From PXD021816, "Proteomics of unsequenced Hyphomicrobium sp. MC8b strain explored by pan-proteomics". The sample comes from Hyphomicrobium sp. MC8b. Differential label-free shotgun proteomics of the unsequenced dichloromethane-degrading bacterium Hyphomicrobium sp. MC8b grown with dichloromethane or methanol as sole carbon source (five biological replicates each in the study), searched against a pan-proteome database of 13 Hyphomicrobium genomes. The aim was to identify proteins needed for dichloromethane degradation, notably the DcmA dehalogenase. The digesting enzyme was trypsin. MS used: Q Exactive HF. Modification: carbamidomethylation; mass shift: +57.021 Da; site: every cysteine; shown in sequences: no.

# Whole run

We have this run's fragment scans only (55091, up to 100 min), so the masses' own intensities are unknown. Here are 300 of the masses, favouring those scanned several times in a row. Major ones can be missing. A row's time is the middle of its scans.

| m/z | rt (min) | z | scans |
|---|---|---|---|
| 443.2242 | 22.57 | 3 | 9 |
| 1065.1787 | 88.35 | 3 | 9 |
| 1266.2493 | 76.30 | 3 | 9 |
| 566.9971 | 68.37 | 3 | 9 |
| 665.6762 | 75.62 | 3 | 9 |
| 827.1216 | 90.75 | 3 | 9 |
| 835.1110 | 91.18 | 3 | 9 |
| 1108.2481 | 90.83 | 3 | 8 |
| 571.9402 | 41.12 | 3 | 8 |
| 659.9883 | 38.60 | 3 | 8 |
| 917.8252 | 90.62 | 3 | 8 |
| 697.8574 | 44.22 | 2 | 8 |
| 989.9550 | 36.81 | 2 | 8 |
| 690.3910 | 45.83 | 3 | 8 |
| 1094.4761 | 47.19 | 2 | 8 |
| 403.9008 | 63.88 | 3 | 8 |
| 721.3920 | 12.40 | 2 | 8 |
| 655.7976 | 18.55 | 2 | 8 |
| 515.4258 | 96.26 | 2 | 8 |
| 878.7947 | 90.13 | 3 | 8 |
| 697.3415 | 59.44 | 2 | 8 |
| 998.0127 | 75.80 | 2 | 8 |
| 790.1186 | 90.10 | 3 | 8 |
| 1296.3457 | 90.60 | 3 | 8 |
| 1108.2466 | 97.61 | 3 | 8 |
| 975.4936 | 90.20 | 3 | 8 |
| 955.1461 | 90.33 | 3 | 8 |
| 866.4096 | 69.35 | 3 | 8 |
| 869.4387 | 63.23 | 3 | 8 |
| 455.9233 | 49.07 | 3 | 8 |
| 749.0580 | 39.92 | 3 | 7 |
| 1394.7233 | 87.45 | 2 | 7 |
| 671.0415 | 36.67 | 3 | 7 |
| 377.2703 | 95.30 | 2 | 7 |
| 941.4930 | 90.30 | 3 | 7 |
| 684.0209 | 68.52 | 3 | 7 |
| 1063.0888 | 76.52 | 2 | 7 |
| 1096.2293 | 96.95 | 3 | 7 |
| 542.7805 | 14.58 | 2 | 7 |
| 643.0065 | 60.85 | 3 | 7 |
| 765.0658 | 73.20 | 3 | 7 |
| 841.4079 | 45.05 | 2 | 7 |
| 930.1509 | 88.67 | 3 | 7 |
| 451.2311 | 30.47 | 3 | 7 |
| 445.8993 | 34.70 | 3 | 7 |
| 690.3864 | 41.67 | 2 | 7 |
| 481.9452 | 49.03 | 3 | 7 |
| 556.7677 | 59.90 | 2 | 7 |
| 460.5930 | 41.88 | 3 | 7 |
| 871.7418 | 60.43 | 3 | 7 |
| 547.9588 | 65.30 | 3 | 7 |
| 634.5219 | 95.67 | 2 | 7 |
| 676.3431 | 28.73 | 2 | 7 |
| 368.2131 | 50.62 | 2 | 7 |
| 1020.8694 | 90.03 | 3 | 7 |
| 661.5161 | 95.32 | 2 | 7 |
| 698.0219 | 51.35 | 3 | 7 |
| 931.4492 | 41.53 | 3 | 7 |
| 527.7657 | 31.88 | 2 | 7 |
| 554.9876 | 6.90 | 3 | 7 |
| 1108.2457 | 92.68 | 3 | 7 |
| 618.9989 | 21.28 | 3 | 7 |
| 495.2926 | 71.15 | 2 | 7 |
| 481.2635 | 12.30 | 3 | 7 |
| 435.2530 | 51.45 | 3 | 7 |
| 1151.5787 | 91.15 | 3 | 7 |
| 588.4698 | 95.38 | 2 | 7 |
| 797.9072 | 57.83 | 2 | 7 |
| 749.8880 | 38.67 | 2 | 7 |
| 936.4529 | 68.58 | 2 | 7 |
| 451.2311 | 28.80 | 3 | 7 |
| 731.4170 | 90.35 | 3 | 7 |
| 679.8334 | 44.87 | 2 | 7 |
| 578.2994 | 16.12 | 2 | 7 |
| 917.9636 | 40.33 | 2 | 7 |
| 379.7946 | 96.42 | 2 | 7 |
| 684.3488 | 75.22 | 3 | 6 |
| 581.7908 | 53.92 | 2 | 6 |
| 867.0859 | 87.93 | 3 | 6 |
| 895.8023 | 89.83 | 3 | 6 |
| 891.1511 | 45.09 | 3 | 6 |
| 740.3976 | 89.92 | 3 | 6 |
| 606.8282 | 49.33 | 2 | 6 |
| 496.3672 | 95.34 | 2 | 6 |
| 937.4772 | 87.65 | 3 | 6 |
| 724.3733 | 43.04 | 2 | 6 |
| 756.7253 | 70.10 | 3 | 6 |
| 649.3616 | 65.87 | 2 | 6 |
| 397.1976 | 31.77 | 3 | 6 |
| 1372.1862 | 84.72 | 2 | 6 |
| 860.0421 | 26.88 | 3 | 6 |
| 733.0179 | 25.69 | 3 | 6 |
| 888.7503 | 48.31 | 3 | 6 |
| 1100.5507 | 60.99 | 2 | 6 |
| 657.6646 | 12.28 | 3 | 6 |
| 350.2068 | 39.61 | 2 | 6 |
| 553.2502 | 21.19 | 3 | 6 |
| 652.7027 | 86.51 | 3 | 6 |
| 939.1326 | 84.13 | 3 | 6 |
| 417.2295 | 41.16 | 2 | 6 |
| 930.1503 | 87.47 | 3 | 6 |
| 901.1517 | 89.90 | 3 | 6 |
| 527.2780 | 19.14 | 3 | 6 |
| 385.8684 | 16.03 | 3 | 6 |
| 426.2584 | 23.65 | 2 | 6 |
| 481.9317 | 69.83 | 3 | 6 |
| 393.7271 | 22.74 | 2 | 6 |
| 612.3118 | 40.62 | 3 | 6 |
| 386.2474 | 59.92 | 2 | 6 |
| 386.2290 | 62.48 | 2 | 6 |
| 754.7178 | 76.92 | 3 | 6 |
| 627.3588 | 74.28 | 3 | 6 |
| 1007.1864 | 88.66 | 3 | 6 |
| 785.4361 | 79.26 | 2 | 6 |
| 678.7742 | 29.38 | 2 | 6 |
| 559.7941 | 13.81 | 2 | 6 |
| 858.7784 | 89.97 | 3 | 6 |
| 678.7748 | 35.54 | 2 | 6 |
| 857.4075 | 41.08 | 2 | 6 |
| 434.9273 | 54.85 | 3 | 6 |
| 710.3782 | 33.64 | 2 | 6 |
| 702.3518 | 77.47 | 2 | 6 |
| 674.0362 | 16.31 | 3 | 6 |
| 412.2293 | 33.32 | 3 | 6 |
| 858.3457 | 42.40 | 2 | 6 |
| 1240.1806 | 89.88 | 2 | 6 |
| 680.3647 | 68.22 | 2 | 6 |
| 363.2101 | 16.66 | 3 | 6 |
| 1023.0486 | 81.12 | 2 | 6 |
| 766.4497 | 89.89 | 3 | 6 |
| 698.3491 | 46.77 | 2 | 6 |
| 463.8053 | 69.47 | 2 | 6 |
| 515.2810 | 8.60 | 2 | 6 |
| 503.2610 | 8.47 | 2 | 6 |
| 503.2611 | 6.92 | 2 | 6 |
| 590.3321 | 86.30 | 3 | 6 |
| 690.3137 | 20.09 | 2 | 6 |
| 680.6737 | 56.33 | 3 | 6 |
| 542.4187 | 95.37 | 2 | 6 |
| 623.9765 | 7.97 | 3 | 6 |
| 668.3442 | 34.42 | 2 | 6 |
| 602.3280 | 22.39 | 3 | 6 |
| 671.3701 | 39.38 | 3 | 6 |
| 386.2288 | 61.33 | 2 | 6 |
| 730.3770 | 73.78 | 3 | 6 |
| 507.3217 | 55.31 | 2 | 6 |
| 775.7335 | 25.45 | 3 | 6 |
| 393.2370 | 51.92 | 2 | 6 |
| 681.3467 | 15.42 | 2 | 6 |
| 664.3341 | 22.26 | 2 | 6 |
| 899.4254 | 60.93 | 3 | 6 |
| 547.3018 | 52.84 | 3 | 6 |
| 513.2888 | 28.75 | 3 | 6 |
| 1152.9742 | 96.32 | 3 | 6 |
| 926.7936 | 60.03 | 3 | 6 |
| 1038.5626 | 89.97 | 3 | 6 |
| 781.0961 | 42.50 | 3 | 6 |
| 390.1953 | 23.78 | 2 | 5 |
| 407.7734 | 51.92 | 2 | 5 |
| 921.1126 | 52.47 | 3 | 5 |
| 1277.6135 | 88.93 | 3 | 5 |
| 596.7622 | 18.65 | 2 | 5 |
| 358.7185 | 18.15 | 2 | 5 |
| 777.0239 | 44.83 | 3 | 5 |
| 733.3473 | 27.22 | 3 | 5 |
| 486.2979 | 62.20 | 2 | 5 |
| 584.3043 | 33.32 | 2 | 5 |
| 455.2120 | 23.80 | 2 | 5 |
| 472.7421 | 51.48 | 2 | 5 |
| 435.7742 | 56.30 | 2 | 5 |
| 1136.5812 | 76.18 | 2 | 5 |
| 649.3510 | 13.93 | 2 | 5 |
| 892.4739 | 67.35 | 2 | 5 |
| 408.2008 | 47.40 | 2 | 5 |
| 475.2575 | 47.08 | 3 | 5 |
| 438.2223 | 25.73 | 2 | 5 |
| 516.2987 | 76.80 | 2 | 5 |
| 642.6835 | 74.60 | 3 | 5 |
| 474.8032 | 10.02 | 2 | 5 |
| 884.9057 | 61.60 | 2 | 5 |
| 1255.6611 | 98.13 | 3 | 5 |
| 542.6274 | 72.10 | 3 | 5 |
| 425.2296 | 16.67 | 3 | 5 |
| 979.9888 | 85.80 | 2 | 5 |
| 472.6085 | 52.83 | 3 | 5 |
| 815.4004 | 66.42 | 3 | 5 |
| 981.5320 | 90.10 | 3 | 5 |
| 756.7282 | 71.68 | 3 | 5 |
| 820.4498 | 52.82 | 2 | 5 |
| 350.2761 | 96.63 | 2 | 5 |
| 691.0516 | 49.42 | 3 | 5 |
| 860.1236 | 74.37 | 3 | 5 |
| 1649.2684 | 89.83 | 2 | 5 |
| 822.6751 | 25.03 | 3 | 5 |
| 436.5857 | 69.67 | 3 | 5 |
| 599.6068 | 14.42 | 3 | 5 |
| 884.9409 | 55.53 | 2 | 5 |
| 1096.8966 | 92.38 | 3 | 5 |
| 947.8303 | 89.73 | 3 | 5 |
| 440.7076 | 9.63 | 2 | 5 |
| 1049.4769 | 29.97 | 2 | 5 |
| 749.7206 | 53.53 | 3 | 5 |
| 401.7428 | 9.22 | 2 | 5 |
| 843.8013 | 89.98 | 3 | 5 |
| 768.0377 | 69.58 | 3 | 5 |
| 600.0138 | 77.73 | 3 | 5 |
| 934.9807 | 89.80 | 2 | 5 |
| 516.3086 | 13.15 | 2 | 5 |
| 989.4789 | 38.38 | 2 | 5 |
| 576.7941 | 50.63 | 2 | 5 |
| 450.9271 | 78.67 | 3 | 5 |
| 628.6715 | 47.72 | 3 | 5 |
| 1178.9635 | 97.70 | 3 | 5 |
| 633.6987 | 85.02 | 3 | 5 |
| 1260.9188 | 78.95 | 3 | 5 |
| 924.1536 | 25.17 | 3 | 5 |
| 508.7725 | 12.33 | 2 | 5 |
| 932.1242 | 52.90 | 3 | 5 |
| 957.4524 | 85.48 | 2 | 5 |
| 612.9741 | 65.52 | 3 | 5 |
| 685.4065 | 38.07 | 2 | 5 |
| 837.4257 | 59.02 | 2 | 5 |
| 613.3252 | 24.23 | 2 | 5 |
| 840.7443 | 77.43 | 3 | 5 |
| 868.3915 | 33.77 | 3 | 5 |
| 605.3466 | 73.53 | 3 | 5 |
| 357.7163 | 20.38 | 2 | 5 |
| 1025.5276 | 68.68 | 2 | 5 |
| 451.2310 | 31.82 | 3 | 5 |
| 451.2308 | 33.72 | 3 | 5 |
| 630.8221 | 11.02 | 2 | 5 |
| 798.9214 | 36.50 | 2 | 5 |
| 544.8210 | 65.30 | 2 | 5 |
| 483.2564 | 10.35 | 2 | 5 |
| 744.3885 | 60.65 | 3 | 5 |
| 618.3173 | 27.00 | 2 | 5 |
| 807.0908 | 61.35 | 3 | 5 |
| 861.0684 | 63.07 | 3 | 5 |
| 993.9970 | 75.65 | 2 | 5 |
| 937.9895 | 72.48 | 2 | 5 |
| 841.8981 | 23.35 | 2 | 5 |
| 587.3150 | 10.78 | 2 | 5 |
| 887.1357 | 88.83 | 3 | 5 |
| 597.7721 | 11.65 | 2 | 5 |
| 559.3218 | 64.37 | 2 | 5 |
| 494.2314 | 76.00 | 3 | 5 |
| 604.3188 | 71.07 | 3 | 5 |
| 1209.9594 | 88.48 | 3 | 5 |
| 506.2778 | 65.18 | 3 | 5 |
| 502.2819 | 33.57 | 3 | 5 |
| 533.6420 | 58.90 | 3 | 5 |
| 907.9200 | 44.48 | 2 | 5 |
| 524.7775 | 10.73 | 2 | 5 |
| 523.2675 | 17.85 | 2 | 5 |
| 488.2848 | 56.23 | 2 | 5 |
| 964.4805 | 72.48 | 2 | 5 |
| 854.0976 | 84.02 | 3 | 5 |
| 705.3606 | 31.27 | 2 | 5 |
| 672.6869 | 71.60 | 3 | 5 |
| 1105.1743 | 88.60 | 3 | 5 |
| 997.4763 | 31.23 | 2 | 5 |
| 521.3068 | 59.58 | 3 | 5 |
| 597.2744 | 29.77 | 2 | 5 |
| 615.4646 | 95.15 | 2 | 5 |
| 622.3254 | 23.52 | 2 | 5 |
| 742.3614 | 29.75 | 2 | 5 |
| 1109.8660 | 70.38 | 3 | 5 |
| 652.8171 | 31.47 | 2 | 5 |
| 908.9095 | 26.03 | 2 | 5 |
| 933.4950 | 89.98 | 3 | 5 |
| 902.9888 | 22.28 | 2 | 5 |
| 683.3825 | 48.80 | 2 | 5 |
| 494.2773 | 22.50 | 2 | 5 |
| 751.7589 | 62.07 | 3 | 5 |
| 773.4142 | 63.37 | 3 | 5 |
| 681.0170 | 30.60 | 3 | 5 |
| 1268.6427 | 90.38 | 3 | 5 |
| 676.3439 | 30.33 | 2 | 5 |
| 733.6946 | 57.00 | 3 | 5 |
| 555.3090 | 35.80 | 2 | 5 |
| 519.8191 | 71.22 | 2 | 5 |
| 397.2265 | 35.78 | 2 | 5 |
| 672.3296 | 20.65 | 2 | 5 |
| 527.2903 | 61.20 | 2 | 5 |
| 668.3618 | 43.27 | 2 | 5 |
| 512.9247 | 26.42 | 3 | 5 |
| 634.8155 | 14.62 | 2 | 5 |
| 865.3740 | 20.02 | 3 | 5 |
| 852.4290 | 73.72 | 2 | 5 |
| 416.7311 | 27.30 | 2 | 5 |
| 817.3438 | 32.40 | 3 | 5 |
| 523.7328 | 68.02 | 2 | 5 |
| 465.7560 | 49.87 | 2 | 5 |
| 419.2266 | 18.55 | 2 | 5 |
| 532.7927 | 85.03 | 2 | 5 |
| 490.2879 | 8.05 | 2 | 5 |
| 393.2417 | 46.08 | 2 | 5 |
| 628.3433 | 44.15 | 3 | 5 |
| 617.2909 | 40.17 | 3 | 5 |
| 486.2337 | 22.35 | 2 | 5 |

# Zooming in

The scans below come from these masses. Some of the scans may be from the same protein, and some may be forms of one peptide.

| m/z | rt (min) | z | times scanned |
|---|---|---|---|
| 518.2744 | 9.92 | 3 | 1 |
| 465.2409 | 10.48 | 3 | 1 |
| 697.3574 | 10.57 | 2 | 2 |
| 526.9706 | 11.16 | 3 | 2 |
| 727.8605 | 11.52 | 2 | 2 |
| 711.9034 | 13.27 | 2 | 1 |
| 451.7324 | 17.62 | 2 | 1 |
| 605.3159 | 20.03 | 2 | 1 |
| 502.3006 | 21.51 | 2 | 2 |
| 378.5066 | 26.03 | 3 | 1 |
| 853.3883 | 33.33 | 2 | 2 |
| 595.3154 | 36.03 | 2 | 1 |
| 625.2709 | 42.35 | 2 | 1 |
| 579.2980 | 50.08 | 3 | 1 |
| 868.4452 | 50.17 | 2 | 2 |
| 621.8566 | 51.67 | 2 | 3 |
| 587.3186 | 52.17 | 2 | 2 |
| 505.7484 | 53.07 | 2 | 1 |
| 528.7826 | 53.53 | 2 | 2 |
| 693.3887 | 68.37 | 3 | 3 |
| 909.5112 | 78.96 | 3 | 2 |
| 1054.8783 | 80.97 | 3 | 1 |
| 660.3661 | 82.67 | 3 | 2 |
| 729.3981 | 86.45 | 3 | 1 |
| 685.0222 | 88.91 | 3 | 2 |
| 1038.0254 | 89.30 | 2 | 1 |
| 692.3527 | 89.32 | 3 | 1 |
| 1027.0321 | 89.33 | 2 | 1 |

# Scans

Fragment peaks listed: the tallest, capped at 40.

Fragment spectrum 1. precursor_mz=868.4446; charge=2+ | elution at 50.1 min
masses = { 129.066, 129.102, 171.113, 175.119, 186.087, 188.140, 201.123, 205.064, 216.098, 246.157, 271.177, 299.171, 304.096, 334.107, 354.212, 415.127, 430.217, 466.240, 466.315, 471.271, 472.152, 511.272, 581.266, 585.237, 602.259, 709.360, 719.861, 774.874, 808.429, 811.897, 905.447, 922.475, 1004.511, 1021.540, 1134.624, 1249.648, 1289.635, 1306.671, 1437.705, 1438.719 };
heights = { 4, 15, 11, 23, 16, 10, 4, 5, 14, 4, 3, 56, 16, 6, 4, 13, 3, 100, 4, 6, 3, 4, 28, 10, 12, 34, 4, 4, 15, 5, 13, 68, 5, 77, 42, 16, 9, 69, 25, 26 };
Fragment assignments: 175.119 = y1, 246.157 = y2, 466.240 = y4, 581.266 = y5, 709.360 = y6, 808.429 = y7, 922.475 = y8, 1021.540 = y9, 511.272 = y9²⁺, 1134.624 = y10, 1249.648 = y11, 1306.671 = y12, 1437.705 = y13, 811.897 = y15²⁺, 171.113 = b2, 299.171 = b3, 602.259 = b6, 905.447 = y8-NH3, 1004.511 = y9-NH3, 1289.635 = y12-NH3, 774.874 = y14-NH3²⁺, 585.237 = b6-NH3, 271.177 = a3, 186.087 = internal-GQ, 304.096 = internal-MGD, 1438.719 = y13+i
Rank 1: LGQMGDIVNVKDGYAR (prob. 99%)

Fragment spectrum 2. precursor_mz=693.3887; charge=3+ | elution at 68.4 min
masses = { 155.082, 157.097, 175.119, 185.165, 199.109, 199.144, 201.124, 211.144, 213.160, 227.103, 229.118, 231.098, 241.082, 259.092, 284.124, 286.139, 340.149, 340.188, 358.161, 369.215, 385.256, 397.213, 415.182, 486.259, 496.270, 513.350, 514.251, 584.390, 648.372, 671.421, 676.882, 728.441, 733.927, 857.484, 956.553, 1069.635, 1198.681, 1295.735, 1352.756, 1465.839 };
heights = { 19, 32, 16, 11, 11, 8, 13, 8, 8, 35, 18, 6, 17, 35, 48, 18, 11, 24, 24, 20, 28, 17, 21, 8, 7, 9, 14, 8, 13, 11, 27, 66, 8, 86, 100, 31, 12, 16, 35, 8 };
Fragment assignments: 175.119 = y1, 385.256 = y3, 513.350 = y4, 584.390 = y5, 671.421 = y6, 728.441 = y7, 857.484 = y8, 956.553 = y9, 1198.681 = y11, 1295.735 = y12, 648.372 = y12²⁺, 1352.756 = y13, 676.882 = y13²⁺, 1465.839 = y14, 157.097 = b2, 286.139 = b3, 415.182 = b4, 514.251 = b5, 486.259 = a5, 155.082 = internal-GP, 185.165 = internal-VI-CO, 199.144 = internal-VV, 201.124 = internal-VE-CO, 211.144 = internal-PL, 213.160 = internal-VI, 229.118 = internal-VE, 231.098 = internal-EE-CO, 241.082 = internal-EE-H2O, 259.092 = internal-EE, 340.149 = internal-VEE-H2O, 340.188 = internal-PE[+14.0157]V, 358.161 = internal-VEE
Rank 1: GVEEVVIGPE[+14.0157]VVEGSAKPLR (prob. 65%)

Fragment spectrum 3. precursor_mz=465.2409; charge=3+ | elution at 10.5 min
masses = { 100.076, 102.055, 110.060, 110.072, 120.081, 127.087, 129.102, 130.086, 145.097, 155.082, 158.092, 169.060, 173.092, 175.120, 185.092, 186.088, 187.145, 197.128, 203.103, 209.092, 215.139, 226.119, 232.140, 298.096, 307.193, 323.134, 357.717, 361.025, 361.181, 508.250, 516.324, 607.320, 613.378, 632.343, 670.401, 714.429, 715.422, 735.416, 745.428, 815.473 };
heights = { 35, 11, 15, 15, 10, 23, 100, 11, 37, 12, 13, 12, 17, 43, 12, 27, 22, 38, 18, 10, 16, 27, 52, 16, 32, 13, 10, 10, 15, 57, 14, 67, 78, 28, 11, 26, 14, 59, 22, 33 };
Fragment assignments: 175.120 = y1, 232.140 = y2, 361.181 = y3, 508.250 = y4, 607.320 = y5, 735.416 = y6, 173.092 = b2, 158.092 = y1-NH3, 155.082 = b2-H2O, 145.097 = a2, 102.055 = imm(E), 120.081 = imm(F)
Rank 1: ATEDNKKVFEGR (prob. 99%)

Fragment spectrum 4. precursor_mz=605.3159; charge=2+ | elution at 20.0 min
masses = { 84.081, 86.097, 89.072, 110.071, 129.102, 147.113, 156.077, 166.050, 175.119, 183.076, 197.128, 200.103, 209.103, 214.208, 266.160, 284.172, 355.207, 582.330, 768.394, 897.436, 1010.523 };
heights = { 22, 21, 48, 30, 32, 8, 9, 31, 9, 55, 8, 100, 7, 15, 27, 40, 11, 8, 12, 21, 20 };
Fragment assignments: 147.113 = y1, 284.172 = y2, 355.207 = y3, 582.330 = y5, 768.394 = y7, 897.436 = y8, 1010.523 = y9, 200.103 = b2, 129.102 = y1-H2O, 266.160 = y2-H2O, 183.076 = b2-NH3, 209.103 = internal-AH, 84.081 = imm(K-NH3), 86.097 = imm(L/I), 110.071 = imm(H)
Rank 1: AQLEADNLAHK (prob. 99%)

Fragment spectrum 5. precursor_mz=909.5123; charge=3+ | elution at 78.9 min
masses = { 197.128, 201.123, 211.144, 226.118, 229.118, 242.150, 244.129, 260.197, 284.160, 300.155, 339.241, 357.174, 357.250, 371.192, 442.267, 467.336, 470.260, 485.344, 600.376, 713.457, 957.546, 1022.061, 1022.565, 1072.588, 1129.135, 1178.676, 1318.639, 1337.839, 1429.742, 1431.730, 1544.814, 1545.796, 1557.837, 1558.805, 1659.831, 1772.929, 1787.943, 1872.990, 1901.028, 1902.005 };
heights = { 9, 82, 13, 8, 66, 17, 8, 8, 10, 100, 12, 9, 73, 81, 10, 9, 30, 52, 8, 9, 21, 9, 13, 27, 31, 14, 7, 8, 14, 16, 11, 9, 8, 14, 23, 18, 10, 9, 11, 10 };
Fragment assignments: -
Rank 1: no peptide assigned

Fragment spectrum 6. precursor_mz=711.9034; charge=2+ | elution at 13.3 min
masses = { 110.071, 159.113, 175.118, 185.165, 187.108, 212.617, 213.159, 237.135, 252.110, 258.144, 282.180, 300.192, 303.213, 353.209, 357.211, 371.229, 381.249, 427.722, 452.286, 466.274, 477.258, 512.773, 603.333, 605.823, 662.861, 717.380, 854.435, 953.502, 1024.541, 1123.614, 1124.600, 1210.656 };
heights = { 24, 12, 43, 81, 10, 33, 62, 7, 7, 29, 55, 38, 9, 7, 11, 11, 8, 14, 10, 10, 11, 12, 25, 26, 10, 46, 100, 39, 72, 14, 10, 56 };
Fragment assignments: 175.118 = y1, 303.213 = y2, 466.274 = y3, 603.333 = y4, 717.380 = y5, 854.435 = y6, 427.722 = y6²⁺, 953.502 = y7, 477.258 = y7²⁺, 1024.541 = y8, 512.773 = y8²⁺, 1123.614 = y9, 1210.656 = y10, 605.823 = y10²⁺, 213.159 = b2, 300.192 = b3, 282.180 = b3-H2O, 381.249 = b4-H2O, 452.286 = b5-H2O, 185.165 = a2, 159.113 = internal-SV-CO, 187.108 = internal-SV, 237.135 = internal-VH, 252.110 = internal-HN, 258.144 = internal-SVA, 357.211 = internal-SVAV, 371.229 = internal-LSVA, 110.071 = imm(H)
Rank 1: VLSVAVHNHYKR (prob. 99%)

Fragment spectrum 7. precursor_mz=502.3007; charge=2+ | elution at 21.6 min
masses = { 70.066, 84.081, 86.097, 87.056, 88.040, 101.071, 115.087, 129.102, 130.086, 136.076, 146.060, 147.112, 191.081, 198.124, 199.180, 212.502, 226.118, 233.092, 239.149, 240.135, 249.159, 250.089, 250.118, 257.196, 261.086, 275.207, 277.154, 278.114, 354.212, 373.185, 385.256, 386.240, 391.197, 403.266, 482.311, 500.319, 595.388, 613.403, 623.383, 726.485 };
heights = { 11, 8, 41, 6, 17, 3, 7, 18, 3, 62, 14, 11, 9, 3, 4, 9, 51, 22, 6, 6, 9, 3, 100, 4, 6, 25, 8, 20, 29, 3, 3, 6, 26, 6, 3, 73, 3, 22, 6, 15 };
Fragment assignments: 147.112 = y1, 275.207 = y2, 403.266 = y3, 500.319 = y4, 613.403 = y5, 726.485 = y6, 278.114 = b2, 391.197 = b3, 129.102 = y1-H2O, 130.086 = y1-NH3, 257.196 = y2-H2O, 385.256 = y3-H2O, 386.240 = y3-NH3, 482.311 = y4-H2O, 261.086 = b2-NH3, 373.185 = b3-H2O, 87.056 = a1, 250.118 = a2, 198.124 = internal-PQ-CO, 226.118 = internal-PQ, 249.159 = internal-YL-CO, 277.154 = internal-YL, 354.212 = internal-PQK, 70.066 = imm(P), 84.081 = imm(K-NH3), 86.097 = imm(L/I), 101.071 = imm(Q), 136.076 = imm(Y)
Rank 1: NYLLPQKK (prob. 99%)

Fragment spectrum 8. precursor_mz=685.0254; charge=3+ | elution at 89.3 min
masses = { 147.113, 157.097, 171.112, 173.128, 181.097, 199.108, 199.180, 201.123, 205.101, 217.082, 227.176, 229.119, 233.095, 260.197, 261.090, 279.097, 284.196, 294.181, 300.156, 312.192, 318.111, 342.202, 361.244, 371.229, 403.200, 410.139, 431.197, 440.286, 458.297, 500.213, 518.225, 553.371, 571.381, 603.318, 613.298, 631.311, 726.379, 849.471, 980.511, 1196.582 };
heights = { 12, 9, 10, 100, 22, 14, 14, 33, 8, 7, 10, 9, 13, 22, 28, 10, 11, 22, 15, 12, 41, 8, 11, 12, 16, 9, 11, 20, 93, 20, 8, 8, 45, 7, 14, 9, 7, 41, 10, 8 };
Fragment assignments: 147.113 = y1, 260.197 = y2, 361.244 = y3, 458.297 = y4, 571.381 = y5, 849.471 = y7, 980.511 = y8, 1196.582 = y10, 201.123 = b2, 518.225 = b5, 631.311 = b6, 440.286 = y4-H2O, 553.371 = y5-H2O, 500.213 = b5-H2O, 613.298 = b6-H2O, 726.379 = b7-H2O, 173.128 = a2, 603.318 = a6, 171.112 = internal-GI, 181.097 = internal-PT-H2O, 199.108 = internal-PT, 199.180 = internal-IL-CO, 205.101 = internal-TM-CO, 217.082 = internal-DT, 227.176 = internal-IL, 229.119 = internal-LD, 233.095 = internal-TM, 261.090 = internal-ME, 279.097 = internal-YD, 284.196 = internal-GIL, 294.181 = internal-LPT-H2O, 300.156 = internal-EGI, 312.192 = internal-LPT, 318.111 = internal-MEG, 342.202 = internal-LLD, 410.139 = internal-MYD, 431.197 = internal-IMEG
Rank 1: SIMEGILLDTMYDLPTLK (prob. 99%)

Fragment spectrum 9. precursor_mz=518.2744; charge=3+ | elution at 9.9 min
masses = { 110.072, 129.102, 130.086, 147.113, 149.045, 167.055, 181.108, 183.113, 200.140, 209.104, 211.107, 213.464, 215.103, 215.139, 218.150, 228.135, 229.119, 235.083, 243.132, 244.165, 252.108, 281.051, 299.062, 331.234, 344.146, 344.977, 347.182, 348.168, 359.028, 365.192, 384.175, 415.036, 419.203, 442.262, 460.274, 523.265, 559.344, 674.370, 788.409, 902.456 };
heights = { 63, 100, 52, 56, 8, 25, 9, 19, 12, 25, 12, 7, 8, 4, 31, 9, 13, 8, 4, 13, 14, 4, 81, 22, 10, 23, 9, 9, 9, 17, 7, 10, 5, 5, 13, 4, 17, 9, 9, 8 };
Fragment assignments: 147.113 = y1, 218.150 = y2, 331.234 = y3, 460.274 = y4, 559.344 = y5, 674.370 = y6, 788.409 = y7, 902.456 = y8, 228.135 = b2, 365.192 = b3, 523.265 = b5, 129.102 = y1-H2O, 130.086 = y1-NH3, 442.262 = y4-H2O, 211.107 = b2-NH3, 347.182 = b3-H2O, 348.168 = b3-NH3, 419.203 = b4-NH3, 200.140 = a2, 181.108 = internal-HA-CO, 209.104 = internal-HA, 215.103 = internal-DV, 215.139 = internal-EL-CO, 229.119 = internal-VE, 243.132 = internal-EL, 252.108 = internal-NH, 344.146 = internal-DVE, 110.072 = imm(H)
Rank 1: LNHASKNNDVELAK (prob. 99%)

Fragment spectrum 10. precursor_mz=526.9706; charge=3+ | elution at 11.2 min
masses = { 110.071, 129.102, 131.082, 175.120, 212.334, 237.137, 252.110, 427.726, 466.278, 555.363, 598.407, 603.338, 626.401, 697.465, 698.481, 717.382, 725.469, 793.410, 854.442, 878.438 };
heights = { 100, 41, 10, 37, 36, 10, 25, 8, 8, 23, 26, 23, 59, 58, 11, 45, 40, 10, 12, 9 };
Compared with scan 6, this peptide measures about 156.10 Da heavier. Recurring here: that scan's y1, y3, y4, y5, y6 and y6²⁺.
Fragment assignments: 175.120 = y1, 466.278 = y3, 603.338 = y4, 717.382 = y5, 854.442 = y6, 427.726 = y6²⁺, 555.363 = b5, 626.401 = b6, 725.469 = b7, 598.407 = a6, 237.137 = internal-VH, 252.110 = internal-HN, 110.071 = imm(H)
Rank 1: RVLSVAVHNHYKR (prob. 99%)

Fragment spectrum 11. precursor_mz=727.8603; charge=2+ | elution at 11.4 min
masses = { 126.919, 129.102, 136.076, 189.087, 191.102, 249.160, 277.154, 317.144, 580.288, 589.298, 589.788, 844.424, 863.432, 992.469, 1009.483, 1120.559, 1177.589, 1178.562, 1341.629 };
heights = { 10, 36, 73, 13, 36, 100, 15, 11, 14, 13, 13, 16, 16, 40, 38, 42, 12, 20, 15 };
Fragment assignments: -
Rank 1: unknown

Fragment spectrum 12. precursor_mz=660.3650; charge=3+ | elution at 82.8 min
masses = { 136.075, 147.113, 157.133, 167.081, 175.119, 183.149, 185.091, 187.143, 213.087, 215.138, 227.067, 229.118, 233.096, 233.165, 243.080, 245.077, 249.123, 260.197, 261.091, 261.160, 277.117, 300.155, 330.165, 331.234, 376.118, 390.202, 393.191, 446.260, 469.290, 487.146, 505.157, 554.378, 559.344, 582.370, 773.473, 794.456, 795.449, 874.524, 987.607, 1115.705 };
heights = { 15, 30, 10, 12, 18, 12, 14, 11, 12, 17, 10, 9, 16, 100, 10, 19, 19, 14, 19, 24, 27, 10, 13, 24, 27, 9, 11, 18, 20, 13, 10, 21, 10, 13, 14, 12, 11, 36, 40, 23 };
Fragment assignments: 147.113 = y1, 260.197 = y2, 331.234 = y3, 446.260 = y4, 559.344 = y5, 773.473 = y7, 874.524 = y8, 987.607 = y9, 1115.705 = y10, 795.449 = y14²⁺, 261.160 = b2, 390.202 = b3, 233.165 = a2, 187.143 = internal-LT-CO, 215.138 = internal-LT, 227.067 = internal-ED-H2O, 229.118 = internal-LD, 233.096 = internal-EM-CO, 243.080 = internal-EM-H2O, 245.077 = internal-ED, 249.123 = internal-FE-CO, 261.091 = internal-EM, 277.117 = internal-FE, 300.155 = internal-LDA, 330.165 = internal-TLD, 376.118 = internal-MED, 505.157 = internal-EMED
Rank 1: LFEMEDVKLTITLDALK (prob. 99%)

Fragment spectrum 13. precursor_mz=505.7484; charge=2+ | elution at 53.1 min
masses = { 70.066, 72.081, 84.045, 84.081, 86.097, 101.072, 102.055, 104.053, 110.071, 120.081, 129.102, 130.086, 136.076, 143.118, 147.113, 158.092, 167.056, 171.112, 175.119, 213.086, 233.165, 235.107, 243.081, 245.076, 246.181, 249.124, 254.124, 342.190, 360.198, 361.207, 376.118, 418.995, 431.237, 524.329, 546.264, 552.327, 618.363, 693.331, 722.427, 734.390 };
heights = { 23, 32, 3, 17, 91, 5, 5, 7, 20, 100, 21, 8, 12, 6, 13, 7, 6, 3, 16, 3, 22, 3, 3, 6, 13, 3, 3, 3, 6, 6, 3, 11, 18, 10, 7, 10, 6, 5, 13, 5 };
Fragment assignments: 147.113 = y1, 246.181 = y2, 361.207 = y3, 129.102 = y1-H2O, 130.086 = y1-NH3, 233.165 = a2, 245.076 = internal-ED, 376.118 = internal-MED, 72.081 = imm(V), 84.045 = imm(E-H2O), 84.081 = imm(K-NH3), 86.097 = imm(L/I), 102.055 = imm(E), 104.053 = imm(M), 120.081 = imm(F)
Rank 1: LFEMEDVK (prob. 90%)

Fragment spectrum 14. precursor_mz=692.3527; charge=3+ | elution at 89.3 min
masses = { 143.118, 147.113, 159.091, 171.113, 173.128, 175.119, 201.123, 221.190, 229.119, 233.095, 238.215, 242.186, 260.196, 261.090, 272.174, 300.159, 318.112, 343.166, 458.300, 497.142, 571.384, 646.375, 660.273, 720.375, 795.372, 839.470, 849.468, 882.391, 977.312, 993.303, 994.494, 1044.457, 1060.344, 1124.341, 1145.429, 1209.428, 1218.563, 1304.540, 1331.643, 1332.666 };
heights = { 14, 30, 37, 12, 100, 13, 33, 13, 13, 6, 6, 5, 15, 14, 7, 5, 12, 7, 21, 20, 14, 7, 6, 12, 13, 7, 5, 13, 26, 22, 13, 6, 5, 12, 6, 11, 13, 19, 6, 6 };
Against scan 8, this peptide measures about 21.98 Da heavier. Shared peaks include that scan's b2, y1, y2, y4, y5 and y7. Shifted by that mass: that scan's y10 to 1218.563.
Fragment assignments: 147.113 = y1, 260.196 = y2, 458.300 = y4, 571.384 = y5, 849.468 = y7, 1218.563 = y10, 1331.643 = y11, 201.123 = b2, 994.494 = b9, 242.186 = y2-H2O, 839.470 = b8-H2O, 173.128 = a2, 143.118 = internal-GI-CO, 171.113 = internal-GI, 229.119 = internal-DL, 233.095 = internal-TM, 261.090 = internal-ME, 318.112 = internal-MEG
Rank 1: SIMEGILLDTMYDLPTLK, carrying a sodium ion in place of a proton (+21.982 Da) at an undetermined site (prob. 90%)

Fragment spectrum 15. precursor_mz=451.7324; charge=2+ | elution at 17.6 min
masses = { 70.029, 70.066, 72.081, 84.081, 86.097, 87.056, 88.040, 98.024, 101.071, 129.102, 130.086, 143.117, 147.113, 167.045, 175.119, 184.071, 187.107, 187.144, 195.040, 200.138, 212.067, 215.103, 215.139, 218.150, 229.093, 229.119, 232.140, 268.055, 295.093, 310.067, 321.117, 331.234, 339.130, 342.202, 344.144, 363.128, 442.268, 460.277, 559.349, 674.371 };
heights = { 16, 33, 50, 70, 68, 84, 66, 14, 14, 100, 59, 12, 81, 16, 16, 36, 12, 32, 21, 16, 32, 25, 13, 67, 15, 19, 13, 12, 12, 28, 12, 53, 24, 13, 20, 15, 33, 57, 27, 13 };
Compared with scan 9, the neutral mass is about 650.35 Da lighter. Recurring here: scan 9's y1, y2, y3, y4, y5 and y6.
Fragment assignments: 147.113 = y1, 218.150 = y2, 331.234 = y3, 460.277 = y4, 559.349 = y5, 674.371 = y6, 229.093 = b2, 129.102 = y1-H2O, 130.086 = y1-NH3, 200.138 = y2-H2O, 442.268 = y4-H2O, 212.067 = b2-NH3, 87.056 = a1, 187.107 = internal-DV-CO, 215.103 = internal-DV, 229.119 = internal-VE, 342.202 = internal-VEL, 344.144 = internal-DVE, 72.081 = imm(V), 84.081 = imm(K-NH3), 86.097 = imm(L/I), 88.040 = imm(D)
Rank 1: NNDVELAK (prob. 99%)

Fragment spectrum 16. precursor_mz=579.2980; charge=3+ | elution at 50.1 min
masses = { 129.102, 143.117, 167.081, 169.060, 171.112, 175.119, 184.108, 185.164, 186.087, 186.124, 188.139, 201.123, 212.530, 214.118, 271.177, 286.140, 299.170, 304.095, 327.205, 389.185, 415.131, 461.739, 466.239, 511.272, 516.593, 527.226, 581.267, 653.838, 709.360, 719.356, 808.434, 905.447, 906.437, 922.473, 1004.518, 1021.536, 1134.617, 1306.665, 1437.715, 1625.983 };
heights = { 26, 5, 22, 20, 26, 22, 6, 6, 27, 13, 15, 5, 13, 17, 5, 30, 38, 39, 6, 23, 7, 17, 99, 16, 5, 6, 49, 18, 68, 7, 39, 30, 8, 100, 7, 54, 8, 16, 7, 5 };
Same neutral mass as scan 1, in a different charge state and at about the same time. Shared peaks include scan 1's y6, y7, y8, y9, y9²⁺, y10, y12 and y13.
Fragment assignments: 175.119 = y1, 466.239 = y4, 581.267 = y5, 709.360 = y6, 808.434 = y7, 922.473 = y8, 461.739 = y8²⁺, 1021.536 = y9, 511.272 = y9²⁺, 1134.617 = y10, 1306.665 = y12, 653.838 = y12²⁺, 1437.715 = y13, 719.356 = y13²⁺, 171.112 = b2, 299.170 = b3, 905.447 = y8-NH3, 1004.518 = y9-NH3, 143.117 = a2, 271.177 = a3, 186.087 = internal-GQ, 186.124 = internal-VN-CO, 214.118 = internal-VN, 286.140 = internal-GDI, 304.095 = internal-MGD
Rank 1: LGQMGDIVNVKDGYAR (prob. 99%)

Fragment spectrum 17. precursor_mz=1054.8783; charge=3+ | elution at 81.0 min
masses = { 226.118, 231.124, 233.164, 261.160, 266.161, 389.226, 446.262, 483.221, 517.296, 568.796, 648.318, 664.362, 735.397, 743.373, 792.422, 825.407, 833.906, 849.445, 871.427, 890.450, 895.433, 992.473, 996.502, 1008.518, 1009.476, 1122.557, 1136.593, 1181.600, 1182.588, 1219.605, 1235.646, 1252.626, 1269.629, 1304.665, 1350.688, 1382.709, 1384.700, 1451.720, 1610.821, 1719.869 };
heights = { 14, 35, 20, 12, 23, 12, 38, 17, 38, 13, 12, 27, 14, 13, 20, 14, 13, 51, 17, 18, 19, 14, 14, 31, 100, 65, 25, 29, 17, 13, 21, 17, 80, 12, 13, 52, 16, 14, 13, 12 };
Fragment assignments: 446.262 = y4, 517.296 = y5, 664.362 = y6, 735.397 = y7, 792.422 = y8, 849.445 = y9, 1009.476 = y10, 1122.557 = y11, 1269.629 = y12, 1382.709 = y13, 266.161 = b2, 895.433 = b7, 1008.518 = b8, 1136.593 = b9, 568.796 = b9²⁺, 1235.646 = b10, 1350.688 = b11, 1451.720 = b12, 833.906 = b14²⁺, 890.450 = b15²⁺, 825.407 = b14-NH3²⁺, 226.118 = internal-PQ, 233.164 = internal-FL-CO, 261.160 = internal-FL, 483.221 = internal-PQQE, 743.373 = internal-PQQEFL
Rank 1: KHPQQEFLQVDTTNILFICGGAFAGLEK selected as M+1 (prob. 99%)

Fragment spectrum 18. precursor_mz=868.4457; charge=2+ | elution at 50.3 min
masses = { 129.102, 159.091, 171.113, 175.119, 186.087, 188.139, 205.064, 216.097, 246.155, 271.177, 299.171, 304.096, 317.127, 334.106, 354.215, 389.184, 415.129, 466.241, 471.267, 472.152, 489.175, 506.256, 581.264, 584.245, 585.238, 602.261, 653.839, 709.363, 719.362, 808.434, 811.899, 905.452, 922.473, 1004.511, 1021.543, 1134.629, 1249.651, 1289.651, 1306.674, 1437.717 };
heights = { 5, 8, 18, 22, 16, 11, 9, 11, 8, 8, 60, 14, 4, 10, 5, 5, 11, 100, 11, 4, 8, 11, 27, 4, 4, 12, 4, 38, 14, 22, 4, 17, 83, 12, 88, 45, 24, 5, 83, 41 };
The same precursor as scan 1 and at about the same time. Shared peaks include scan 1's y7, y8, y9, y10, y11, y12, y13 and y15²⁺.
Fragment assignments: 175.119 = y1, 246.155 = y2, 466.241 = y4, 581.264 = y5, 709.363 = y6, 808.434 = y7, 922.473 = y8, 1021.543 = y9, 1134.629 = y10, 1249.651 = y11, 1306.674 = y12, 653.839 = y12²⁺, 1437.717 = y13, 719.362 = y13²⁺, 811.899 = y15²⁺, 171.113 = b2, 299.171 = b3, 602.261 = b6, 905.452 = y8-NH3, 1004.511 = y9-NH3, 1289.651 = y12-NH3, 584.245 = b6-H2O, 585.238 = b6-NH3, 271.177 = a3, 186.087 = internal-GQ, 304.096 = internal-MGD, 317.127 = internal-GQM
Rank 1: LGQMGDIVNVKDGYAR (prob. 99%)

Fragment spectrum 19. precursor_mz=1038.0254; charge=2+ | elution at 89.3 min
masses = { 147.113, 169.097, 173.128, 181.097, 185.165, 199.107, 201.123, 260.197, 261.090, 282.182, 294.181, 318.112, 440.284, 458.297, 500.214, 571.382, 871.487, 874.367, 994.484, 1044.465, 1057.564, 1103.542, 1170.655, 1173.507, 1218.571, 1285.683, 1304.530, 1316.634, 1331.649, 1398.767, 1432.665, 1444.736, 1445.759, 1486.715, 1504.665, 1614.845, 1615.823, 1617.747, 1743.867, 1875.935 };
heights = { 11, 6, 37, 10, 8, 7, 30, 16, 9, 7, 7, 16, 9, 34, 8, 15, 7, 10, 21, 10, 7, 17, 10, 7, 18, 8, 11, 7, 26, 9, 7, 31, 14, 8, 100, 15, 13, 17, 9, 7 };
The same neutral mass as scan 14, in a different charge state and at about the same time. A modification may sit on another residue here, which would move the fragments between the two sites. Recurring here: scan 14's b2, y1, y2, y4, y5, y10 and y11.
Fragment assignments: 147.113 = y1, 260.197 = y2, 458.297 = y4, 571.382 = y5, 1103.542 = y9, 1218.571 = y10, 1331.649 = y11, 1444.736 = y12, 1614.845 = y14, 201.123 = b2, 1504.665 = b13, 1617.747 = b14, 440.284 = y4-H2O, 500.214 = b5-H2O, 173.128 = a2, 181.097 = internal-PT-H2O, 199.107 = internal-PT, 261.090 = internal-ME, 318.112 = internal-MEG
Rank 1: SIMEGILLDTMYDLPTLK + a sodium ion in place of a proton (+21.982 Da) (site open) (prob. 90%)

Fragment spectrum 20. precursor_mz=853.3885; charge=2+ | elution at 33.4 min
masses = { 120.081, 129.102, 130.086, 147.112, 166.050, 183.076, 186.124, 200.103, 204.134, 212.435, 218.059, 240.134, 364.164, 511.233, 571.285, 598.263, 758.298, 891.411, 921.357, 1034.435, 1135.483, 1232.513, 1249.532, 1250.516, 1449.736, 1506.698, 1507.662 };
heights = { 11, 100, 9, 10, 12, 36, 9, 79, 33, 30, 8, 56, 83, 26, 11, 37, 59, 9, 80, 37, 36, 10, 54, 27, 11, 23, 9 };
Fragment assignments: 147.112 = y1, 204.134 = y2, 364.164 = y3, 511.233 = y4, 598.263 = y5, 758.298 = y6, 921.357 = y7, 1034.435 = y8, 1135.483 = y9, 1249.532 = y10, 200.103 = b2, 571.285 = b5, 129.102 = y1-H2O, 130.086 = y1-NH3, 186.124 = y2-H2O, 1232.513 = y10-NH3, 183.076 = b2-NH3, 218.059 = internal-CG, 120.081 = imm(F)
Rank 1: AQEKNTLYCSFCGK (prob. 99%)

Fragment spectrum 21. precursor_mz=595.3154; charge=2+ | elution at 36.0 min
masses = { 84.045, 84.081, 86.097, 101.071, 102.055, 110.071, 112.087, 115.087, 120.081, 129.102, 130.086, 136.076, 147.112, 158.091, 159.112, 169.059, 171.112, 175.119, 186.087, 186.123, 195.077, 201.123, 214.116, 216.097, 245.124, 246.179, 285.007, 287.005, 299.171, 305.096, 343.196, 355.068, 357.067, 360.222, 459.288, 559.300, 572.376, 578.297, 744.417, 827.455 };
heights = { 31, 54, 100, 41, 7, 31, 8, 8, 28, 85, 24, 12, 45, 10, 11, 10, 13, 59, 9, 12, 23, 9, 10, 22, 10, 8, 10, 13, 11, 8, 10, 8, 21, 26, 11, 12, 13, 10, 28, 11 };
Fragment assignments: 147.112 = y1, 246.179 = y2, 360.222 = y3, 459.288 = y4, 572.376 = y5, 744.417 = y7, 171.112 = b2, 299.171 = b3, 129.102 = y1-H2O, 130.086 = y1-NH3, 343.196 = y3-NH3, 827.455 = y8-CH4SO, 84.045 = imm(Q-NH3), 84.081 = imm(K-NH3), 86.097 = imm(L/I), 101.071 = imm(Q)
Rank 1: LGQM[+15.9949]GDIVNVK (prob. 99%)

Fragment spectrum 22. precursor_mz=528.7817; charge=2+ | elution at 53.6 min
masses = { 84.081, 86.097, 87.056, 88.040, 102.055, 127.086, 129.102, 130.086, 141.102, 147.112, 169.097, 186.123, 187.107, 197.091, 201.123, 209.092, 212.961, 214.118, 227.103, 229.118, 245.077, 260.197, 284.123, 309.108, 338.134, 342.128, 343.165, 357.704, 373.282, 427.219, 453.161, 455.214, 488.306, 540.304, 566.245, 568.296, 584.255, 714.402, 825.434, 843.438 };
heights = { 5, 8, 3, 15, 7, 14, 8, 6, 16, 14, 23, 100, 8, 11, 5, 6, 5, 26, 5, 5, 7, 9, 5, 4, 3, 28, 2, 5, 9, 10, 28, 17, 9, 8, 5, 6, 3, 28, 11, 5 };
Fragment assignments: 147.112 = y1, 260.197 = y2, 373.282 = y3, 488.306 = y4, 714.402 = y6, 357.704 = y6²⁺, 843.438 = y7, 214.118 = b2, 129.102 = y1-H2O, 130.086 = y1-NH3, 825.434 = y7-H2O, 197.091 = b2-NH3, 87.056 = a1, 186.123 = a2, 201.123 = internal-VE-CO, 209.092 = internal-EP-H2O, 227.103 = internal-EP, 229.118 = internal-VE, 245.077 = internal-ED, 342.128 = internal-PED, 455.214 = internal-VEPE, 568.296 = internal-PEDLL, 84.081 = imm(K-NH3), 86.097 = imm(L/I), 88.040 = imm(D), 102.055 = imm(E)
Rank 1: NVEPEDLLK (prob. 99%)

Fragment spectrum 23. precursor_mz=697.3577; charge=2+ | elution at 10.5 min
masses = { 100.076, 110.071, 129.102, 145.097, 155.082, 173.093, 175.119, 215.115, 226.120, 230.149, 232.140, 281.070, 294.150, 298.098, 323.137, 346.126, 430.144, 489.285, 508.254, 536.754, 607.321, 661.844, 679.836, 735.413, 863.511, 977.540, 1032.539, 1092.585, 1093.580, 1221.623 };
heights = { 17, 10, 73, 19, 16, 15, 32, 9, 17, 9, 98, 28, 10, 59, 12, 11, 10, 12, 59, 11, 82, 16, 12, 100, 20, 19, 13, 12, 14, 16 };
The same neutral mass as scan 3, at another charge and at about the same time. The peaks in common include scan 3's b2, y1, y2, y4, y5 and y6.
Fragment assignments: 175.119 = y1, 232.140 = y2, 508.254 = y4, 607.321 = y5, 735.413 = y6, 863.511 = y7, 977.540 = y8, 489.285 = y8²⁺, 1092.585 = y9, 1221.623 = y10, 661.844 = y11²⁺, 173.093 = b2, 215.115 = y2-NH3, 155.082 = b2-H2O, 145.097 = a2, 346.126 = internal-TED, 1093.580 = y9+i
Rank 1: ATEDNKKVFEGR (prob. 99%)

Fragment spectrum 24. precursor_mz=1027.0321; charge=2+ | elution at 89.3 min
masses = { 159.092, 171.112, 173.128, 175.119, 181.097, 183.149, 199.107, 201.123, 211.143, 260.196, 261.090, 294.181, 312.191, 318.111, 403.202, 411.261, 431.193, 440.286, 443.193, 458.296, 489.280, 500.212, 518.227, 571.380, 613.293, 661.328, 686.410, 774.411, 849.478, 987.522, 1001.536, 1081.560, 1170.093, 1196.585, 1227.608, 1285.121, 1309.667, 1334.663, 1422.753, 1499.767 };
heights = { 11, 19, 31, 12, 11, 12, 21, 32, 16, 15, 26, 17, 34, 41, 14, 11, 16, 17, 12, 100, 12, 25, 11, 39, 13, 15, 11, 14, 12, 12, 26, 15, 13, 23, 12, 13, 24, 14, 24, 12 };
Same neutral mass as scan 8, at another charge and at about the same time. The peaks in common include scan 8's b2, b5, y2, y4, y5, y7 and y10.
Fragment assignments: 260.196 = y2, 458.296 = y4, 571.380 = y5, 686.410 = y6, 849.478 = y7, 1081.560 = y9, 1196.585 = y10, 1309.667 = y11, 1422.753 = y12, 201.123 = b2, 518.227 = b5, 440.286 = y4-H2O, 443.193 = b4-H2O, 500.212 = b5-H2O, 173.128 = a2, 171.112 = internal-GI, 181.097 = internal-PT-H2O, 183.149 = internal-LP-CO, 199.107 = internal-PT, 211.143 = internal-LP, 261.090 = internal-ME, 294.181 = internal-LPT-H2O, 312.191 = internal-LPT, 318.111 = internal-MEG, 431.193 = internal-IMEG
Rank 1: SIMEGILLDTMYDLPTLK (prob. 99%)

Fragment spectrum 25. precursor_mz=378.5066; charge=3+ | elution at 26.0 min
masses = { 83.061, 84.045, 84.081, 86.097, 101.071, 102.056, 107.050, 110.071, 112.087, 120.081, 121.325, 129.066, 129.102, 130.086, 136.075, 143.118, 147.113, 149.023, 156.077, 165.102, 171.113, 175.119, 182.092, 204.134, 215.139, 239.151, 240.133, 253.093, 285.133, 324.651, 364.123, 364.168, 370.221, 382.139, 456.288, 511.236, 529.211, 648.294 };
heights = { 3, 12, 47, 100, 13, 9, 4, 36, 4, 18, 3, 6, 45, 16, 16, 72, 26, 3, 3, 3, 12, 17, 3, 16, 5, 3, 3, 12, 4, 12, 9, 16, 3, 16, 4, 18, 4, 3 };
Fragment assignments: 147.113 = y1, 204.134 = y2, 364.168 = y3, 511.236 = y4, 648.294 = y5, 324.651 = y5²⁺, 129.066 = b2, 129.102 = y1-H2O, 130.086 = y1-NH3, 101.071 = a2, 143.118 = internal-GL-CO, 171.113 = internal-GL, 253.093 = internal-DH, 285.133 = internal-HF, 382.139 = internal-EDH, 84.045 = imm(E-H2O), 84.081 = imm(K-NH3), 86.097 = imm(L/I), 102.056 = imm(E), 110.071 = imm(H), 120.081 = imm(F)
Rank 1: AGLEDHFCGK (prob. 99%)

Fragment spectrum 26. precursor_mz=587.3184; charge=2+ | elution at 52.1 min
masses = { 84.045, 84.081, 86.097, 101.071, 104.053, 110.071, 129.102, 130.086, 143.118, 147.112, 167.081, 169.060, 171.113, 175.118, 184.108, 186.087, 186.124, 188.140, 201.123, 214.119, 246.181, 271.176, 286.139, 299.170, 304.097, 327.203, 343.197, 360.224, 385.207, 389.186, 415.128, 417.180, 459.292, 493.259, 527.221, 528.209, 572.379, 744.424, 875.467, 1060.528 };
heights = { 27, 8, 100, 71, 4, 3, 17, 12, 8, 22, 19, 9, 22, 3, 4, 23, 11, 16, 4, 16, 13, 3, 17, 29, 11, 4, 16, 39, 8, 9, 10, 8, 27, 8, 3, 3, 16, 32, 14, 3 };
Compared with scan 21, the neutral mass is about 15.99 Da lighter. Shared peaks include that scan's b2, b3, y1, y2, y3, y4, y5 and y7.
Fragment assignments: 147.112 = y1, 246.181 = y2, 360.224 = y3, 459.292 = y4, 572.379 = y5, 744.424 = y7, 875.467 = y8, 171.113 = b2, 299.170 = b3, 129.102 = y1-H2O, 130.086 = y1-NH3, 343.197 = y3-NH3, 493.259 = y9-H2O²⁺, 143.118 = a2, 271.176 = a3, 186.087 = internal-GQ, 186.124 = internal-VN-CO, 214.119 = internal-VN, 286.139 = internal-GDI, 304.097 = internal-MGD, 327.203 = internal-IVN, 385.207 = internal-GDIV, 417.180 = internal-MGDI, 84.045 = imm(Q-NH3), 84.081 = imm(K-NH3), 86.097 = imm(L/I), 101.071 = imm(Q), 104.053 = imm(M)
Rank 1: LGQMGDIVNVK (prob. 99%)

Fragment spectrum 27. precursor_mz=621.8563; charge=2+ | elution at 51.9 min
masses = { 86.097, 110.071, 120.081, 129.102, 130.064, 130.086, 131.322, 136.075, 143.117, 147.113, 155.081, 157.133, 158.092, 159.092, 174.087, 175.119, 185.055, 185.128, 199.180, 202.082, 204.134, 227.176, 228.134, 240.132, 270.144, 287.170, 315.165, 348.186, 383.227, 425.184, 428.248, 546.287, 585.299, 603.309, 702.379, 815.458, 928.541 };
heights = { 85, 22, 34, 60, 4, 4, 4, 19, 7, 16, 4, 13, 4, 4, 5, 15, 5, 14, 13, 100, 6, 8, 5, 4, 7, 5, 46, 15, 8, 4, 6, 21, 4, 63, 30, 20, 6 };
Fragment assignments: 147.113 = y1, 204.134 = y2, 348.186 = y4, 546.287 = y6, 603.309 = y7, 702.379 = y8, 815.458 = y9, 928.541 = y10, 202.082 = b2, 315.165 = b3, 428.248 = b4, 129.102 = y1-H2O, 130.086 = y1-NH3, 585.299 = y7-H2O, 185.055 = b2-NH3, 174.087 = a2, 287.170 = a3, 155.081 = internal-GP, 199.180 = internal-IL-CO, 227.176 = internal-IL, 228.134 = internal-NI, 86.097 = imm(L/I)
Rank 1: SNILLVGPTGSGK (prob. 99%)

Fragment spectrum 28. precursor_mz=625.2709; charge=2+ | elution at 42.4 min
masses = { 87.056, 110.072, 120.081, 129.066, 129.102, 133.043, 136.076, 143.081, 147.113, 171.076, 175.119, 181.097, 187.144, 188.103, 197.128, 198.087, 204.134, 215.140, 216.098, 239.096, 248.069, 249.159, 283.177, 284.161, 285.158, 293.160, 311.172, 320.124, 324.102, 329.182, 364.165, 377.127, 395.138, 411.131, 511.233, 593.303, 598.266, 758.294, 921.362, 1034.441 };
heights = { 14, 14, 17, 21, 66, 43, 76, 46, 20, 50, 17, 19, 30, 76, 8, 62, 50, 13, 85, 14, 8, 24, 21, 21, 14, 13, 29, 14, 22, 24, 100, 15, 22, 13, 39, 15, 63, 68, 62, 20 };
Against scan 20, the neutral mass is about 456.24 Da lighter. The peaks in common include that scan's y1, y2, y3, y4, y5, y6, y7 and y8.
Fragment assignments: 147.113 = y1, 204.134 = y2, 364.165 = y3, 511.233 = y4, 598.266 = y5, 758.294 = y6, 921.362 = y7, 1034.441 = y8, 216.098 = b2, 329.182 = b3, 129.102 = y1-H2O, 198.087 = b2-H2O, 311.172 = b3-H2O, 87.056 = a1, 188.103 = a2, 187.144 = internal-TL-CO, 197.128 = internal-TL-H2O, 215.140 = internal-TL, 248.069 = internal-CS, 324.102 = internal-YC, 377.127 = internal-CSF-H2O, 395.138 = internal-CSF, 411.131 = internal-YCS, 120.081 = imm(F), 133.043 = imm(C(cam)), 136.076 = imm(Y)
Rank 1: NTLYCSFCGK (prob. 99%)

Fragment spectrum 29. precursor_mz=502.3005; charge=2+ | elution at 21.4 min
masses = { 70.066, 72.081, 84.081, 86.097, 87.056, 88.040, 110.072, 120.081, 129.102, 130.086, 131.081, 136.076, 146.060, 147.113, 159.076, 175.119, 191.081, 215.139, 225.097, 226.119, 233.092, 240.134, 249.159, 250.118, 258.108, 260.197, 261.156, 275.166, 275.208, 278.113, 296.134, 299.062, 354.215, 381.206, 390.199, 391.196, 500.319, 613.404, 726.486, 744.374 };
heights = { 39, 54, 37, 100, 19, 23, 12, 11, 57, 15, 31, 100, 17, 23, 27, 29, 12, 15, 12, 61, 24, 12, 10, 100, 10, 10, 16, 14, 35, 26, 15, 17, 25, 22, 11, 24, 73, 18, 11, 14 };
Same precursor as scan 7 and at about the same time. Shared peaks include scan 7's b2, b3, y1, y2, y4, y5 and y6.
Fragment assignments: 147.113 = y1, 275.208 = y2, 500.319 = y4, 613.404 = y5, 726.486 = y6, 278.113 = b2, 391.196 = b3, 129.102 = y1-H2O, 130.086 = y1-NH3, 87.056 = a1, 250.118 = a2, 226.119 = internal-PQ, 354.215 = internal-PQK, 70.066 = imm(P), 84.081 = imm(K-NH3), 86.097 = imm(L/I), 136.076 = imm(Y)
Rank 1: NYLLPQKK (prob. 98%)

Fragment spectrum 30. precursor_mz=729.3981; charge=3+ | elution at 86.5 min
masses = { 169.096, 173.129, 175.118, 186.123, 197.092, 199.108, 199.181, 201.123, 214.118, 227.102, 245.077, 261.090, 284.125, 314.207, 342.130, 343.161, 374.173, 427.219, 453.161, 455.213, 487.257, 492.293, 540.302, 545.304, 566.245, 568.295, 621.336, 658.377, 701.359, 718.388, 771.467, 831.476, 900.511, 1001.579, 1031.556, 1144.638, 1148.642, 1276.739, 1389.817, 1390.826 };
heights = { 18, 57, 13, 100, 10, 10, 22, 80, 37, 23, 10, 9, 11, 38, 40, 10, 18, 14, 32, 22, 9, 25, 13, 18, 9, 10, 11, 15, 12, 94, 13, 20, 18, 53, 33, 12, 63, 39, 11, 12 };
Against scan 22, the neutral mass is about 1129.62 Da heavier. Recurring here: that scan's b2. Shifted by that mass: scan 22's y1 to 1276.739 (y11 here), y2 to 1389.817 (y12 here).
Fragment assignments: 175.118 = y1, 492.293 = y4, 621.336 = y5, 718.388 = y6, 831.476 = y7, 1001.579 = y9, 1148.642 = y10, 1276.739 = y11, 1389.817 = y12, 214.118 = b2, 343.161 = b3, 701.359 = y6-NH3, 197.092 = b2-NH3, 186.123 = a2, 199.108 = internal-EP-CO, 227.102 = internal-EP, 245.077 = internal-ED, 342.130 = internal-PED, 374.173 = internal-PEF, 455.213 = internal-VEPE, 487.257 = internal-IPEF, 568.295 = internal-PEDLL, 1390.826 = y12+i
Rank 1: NVEPEDLLKFGLIPEFIGR (prob. 99%)
Looks chimeric with: TVLIMELINNVAK, charge 2, m/z 729.42; its peaks: 201.123 = b2, 314.207 = b3, 545.304 = y5, 771.467 = y7, 900.511 = y8, 1031.556 = y9, 1144.638 = y10

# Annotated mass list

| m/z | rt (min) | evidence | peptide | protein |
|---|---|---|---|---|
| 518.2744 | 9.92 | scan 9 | LNHASKNNDVELAK | clpX |
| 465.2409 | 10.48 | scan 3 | ATEDNKKVFEGR | a variant or close relative of rplI |
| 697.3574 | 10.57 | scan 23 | ATEDNKKVFEGR | a variant or close relative of rplI |
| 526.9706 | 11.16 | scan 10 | RVLSVAVHNHYKR | clpX |
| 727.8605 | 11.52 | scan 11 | no label | - |
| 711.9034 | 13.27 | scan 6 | VLSVAVHNHYKR | clpX |
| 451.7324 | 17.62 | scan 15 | NNDVELAK | clpX |
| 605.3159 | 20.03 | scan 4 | AQLEADNLAHK | rplI |
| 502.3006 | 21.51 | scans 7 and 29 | NYLLPQKK | rplI |
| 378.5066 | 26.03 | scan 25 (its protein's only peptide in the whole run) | AGLEDHFCGK | eutB (rests on one peptide) |
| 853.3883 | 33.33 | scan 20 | AQEKNTLYCSFCGK | clpX |
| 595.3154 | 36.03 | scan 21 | LGQM[+15.9949]GDIVNVK | rplI |
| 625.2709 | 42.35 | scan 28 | NTLYCSFCGK | clpX |
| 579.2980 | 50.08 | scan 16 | LGQMGDIVNVKDGYAR | rplI |
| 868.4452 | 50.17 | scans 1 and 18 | LGQMGDIVNVKDGYAR | rplI |
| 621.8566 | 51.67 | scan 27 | SNILLVGPTGSGK | clpX |
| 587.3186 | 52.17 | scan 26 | LGQMGDIVNVK | rplI |
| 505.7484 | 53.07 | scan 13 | LFEMEDVK | clpX |
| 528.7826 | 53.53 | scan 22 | NVEPEDLLK | clpX |
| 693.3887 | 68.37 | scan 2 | GVEEVVIGPE[+14.0157]VVEGSAKPLR (uncertain) | clpX, if the peptide is right |
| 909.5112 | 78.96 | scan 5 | no label | - |
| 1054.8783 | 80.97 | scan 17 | KHPQQEFLQVDTTNILFICGGAFAGLEK selected as M+1 | clpX |
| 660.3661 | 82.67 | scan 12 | LFEMEDVKLTITLDALK | a variant or close relative of clpX |
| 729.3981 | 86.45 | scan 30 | NVEPEDLLKFGLIPEFIGR | clpX |
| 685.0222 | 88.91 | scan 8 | SIMEGILLDTMYDLPTLK | clpX |
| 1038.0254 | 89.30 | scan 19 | SIMEGILLDTMYDLPTLK, carrying a sodium ion in place of a proton (+21.982 Da) at an undetermined site | clpX |
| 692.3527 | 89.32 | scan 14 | SIMEGILLDTMYDLPTLK plus a sodium ion in place of a proton (+21.982 Da), site not determined | clpX |
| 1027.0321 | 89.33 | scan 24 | SIMEGILLDTMYDLPTLK | clpX |

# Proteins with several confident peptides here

- Scans 1, 3, 4, 7, 16, 18, 21, 23, 26 and 29: 5 peptides of Large ribosomal subunit protein bL9 (rplI, A0A1I7NWD2, Hyphomicrobium facile) or of its close relatives.
- Scans 6, 8, 9, 10, 12, 13, 14, 15, 17, 19, 20, 22, 24, 27, 28 and 30: 13 peptides of ATP-dependent Clp protease ATP-binding subunit ClpX (clpX, A0A1I7NGC1, Hyphomicrobium facile) or of its close relatives. Scan 2 may belong here too.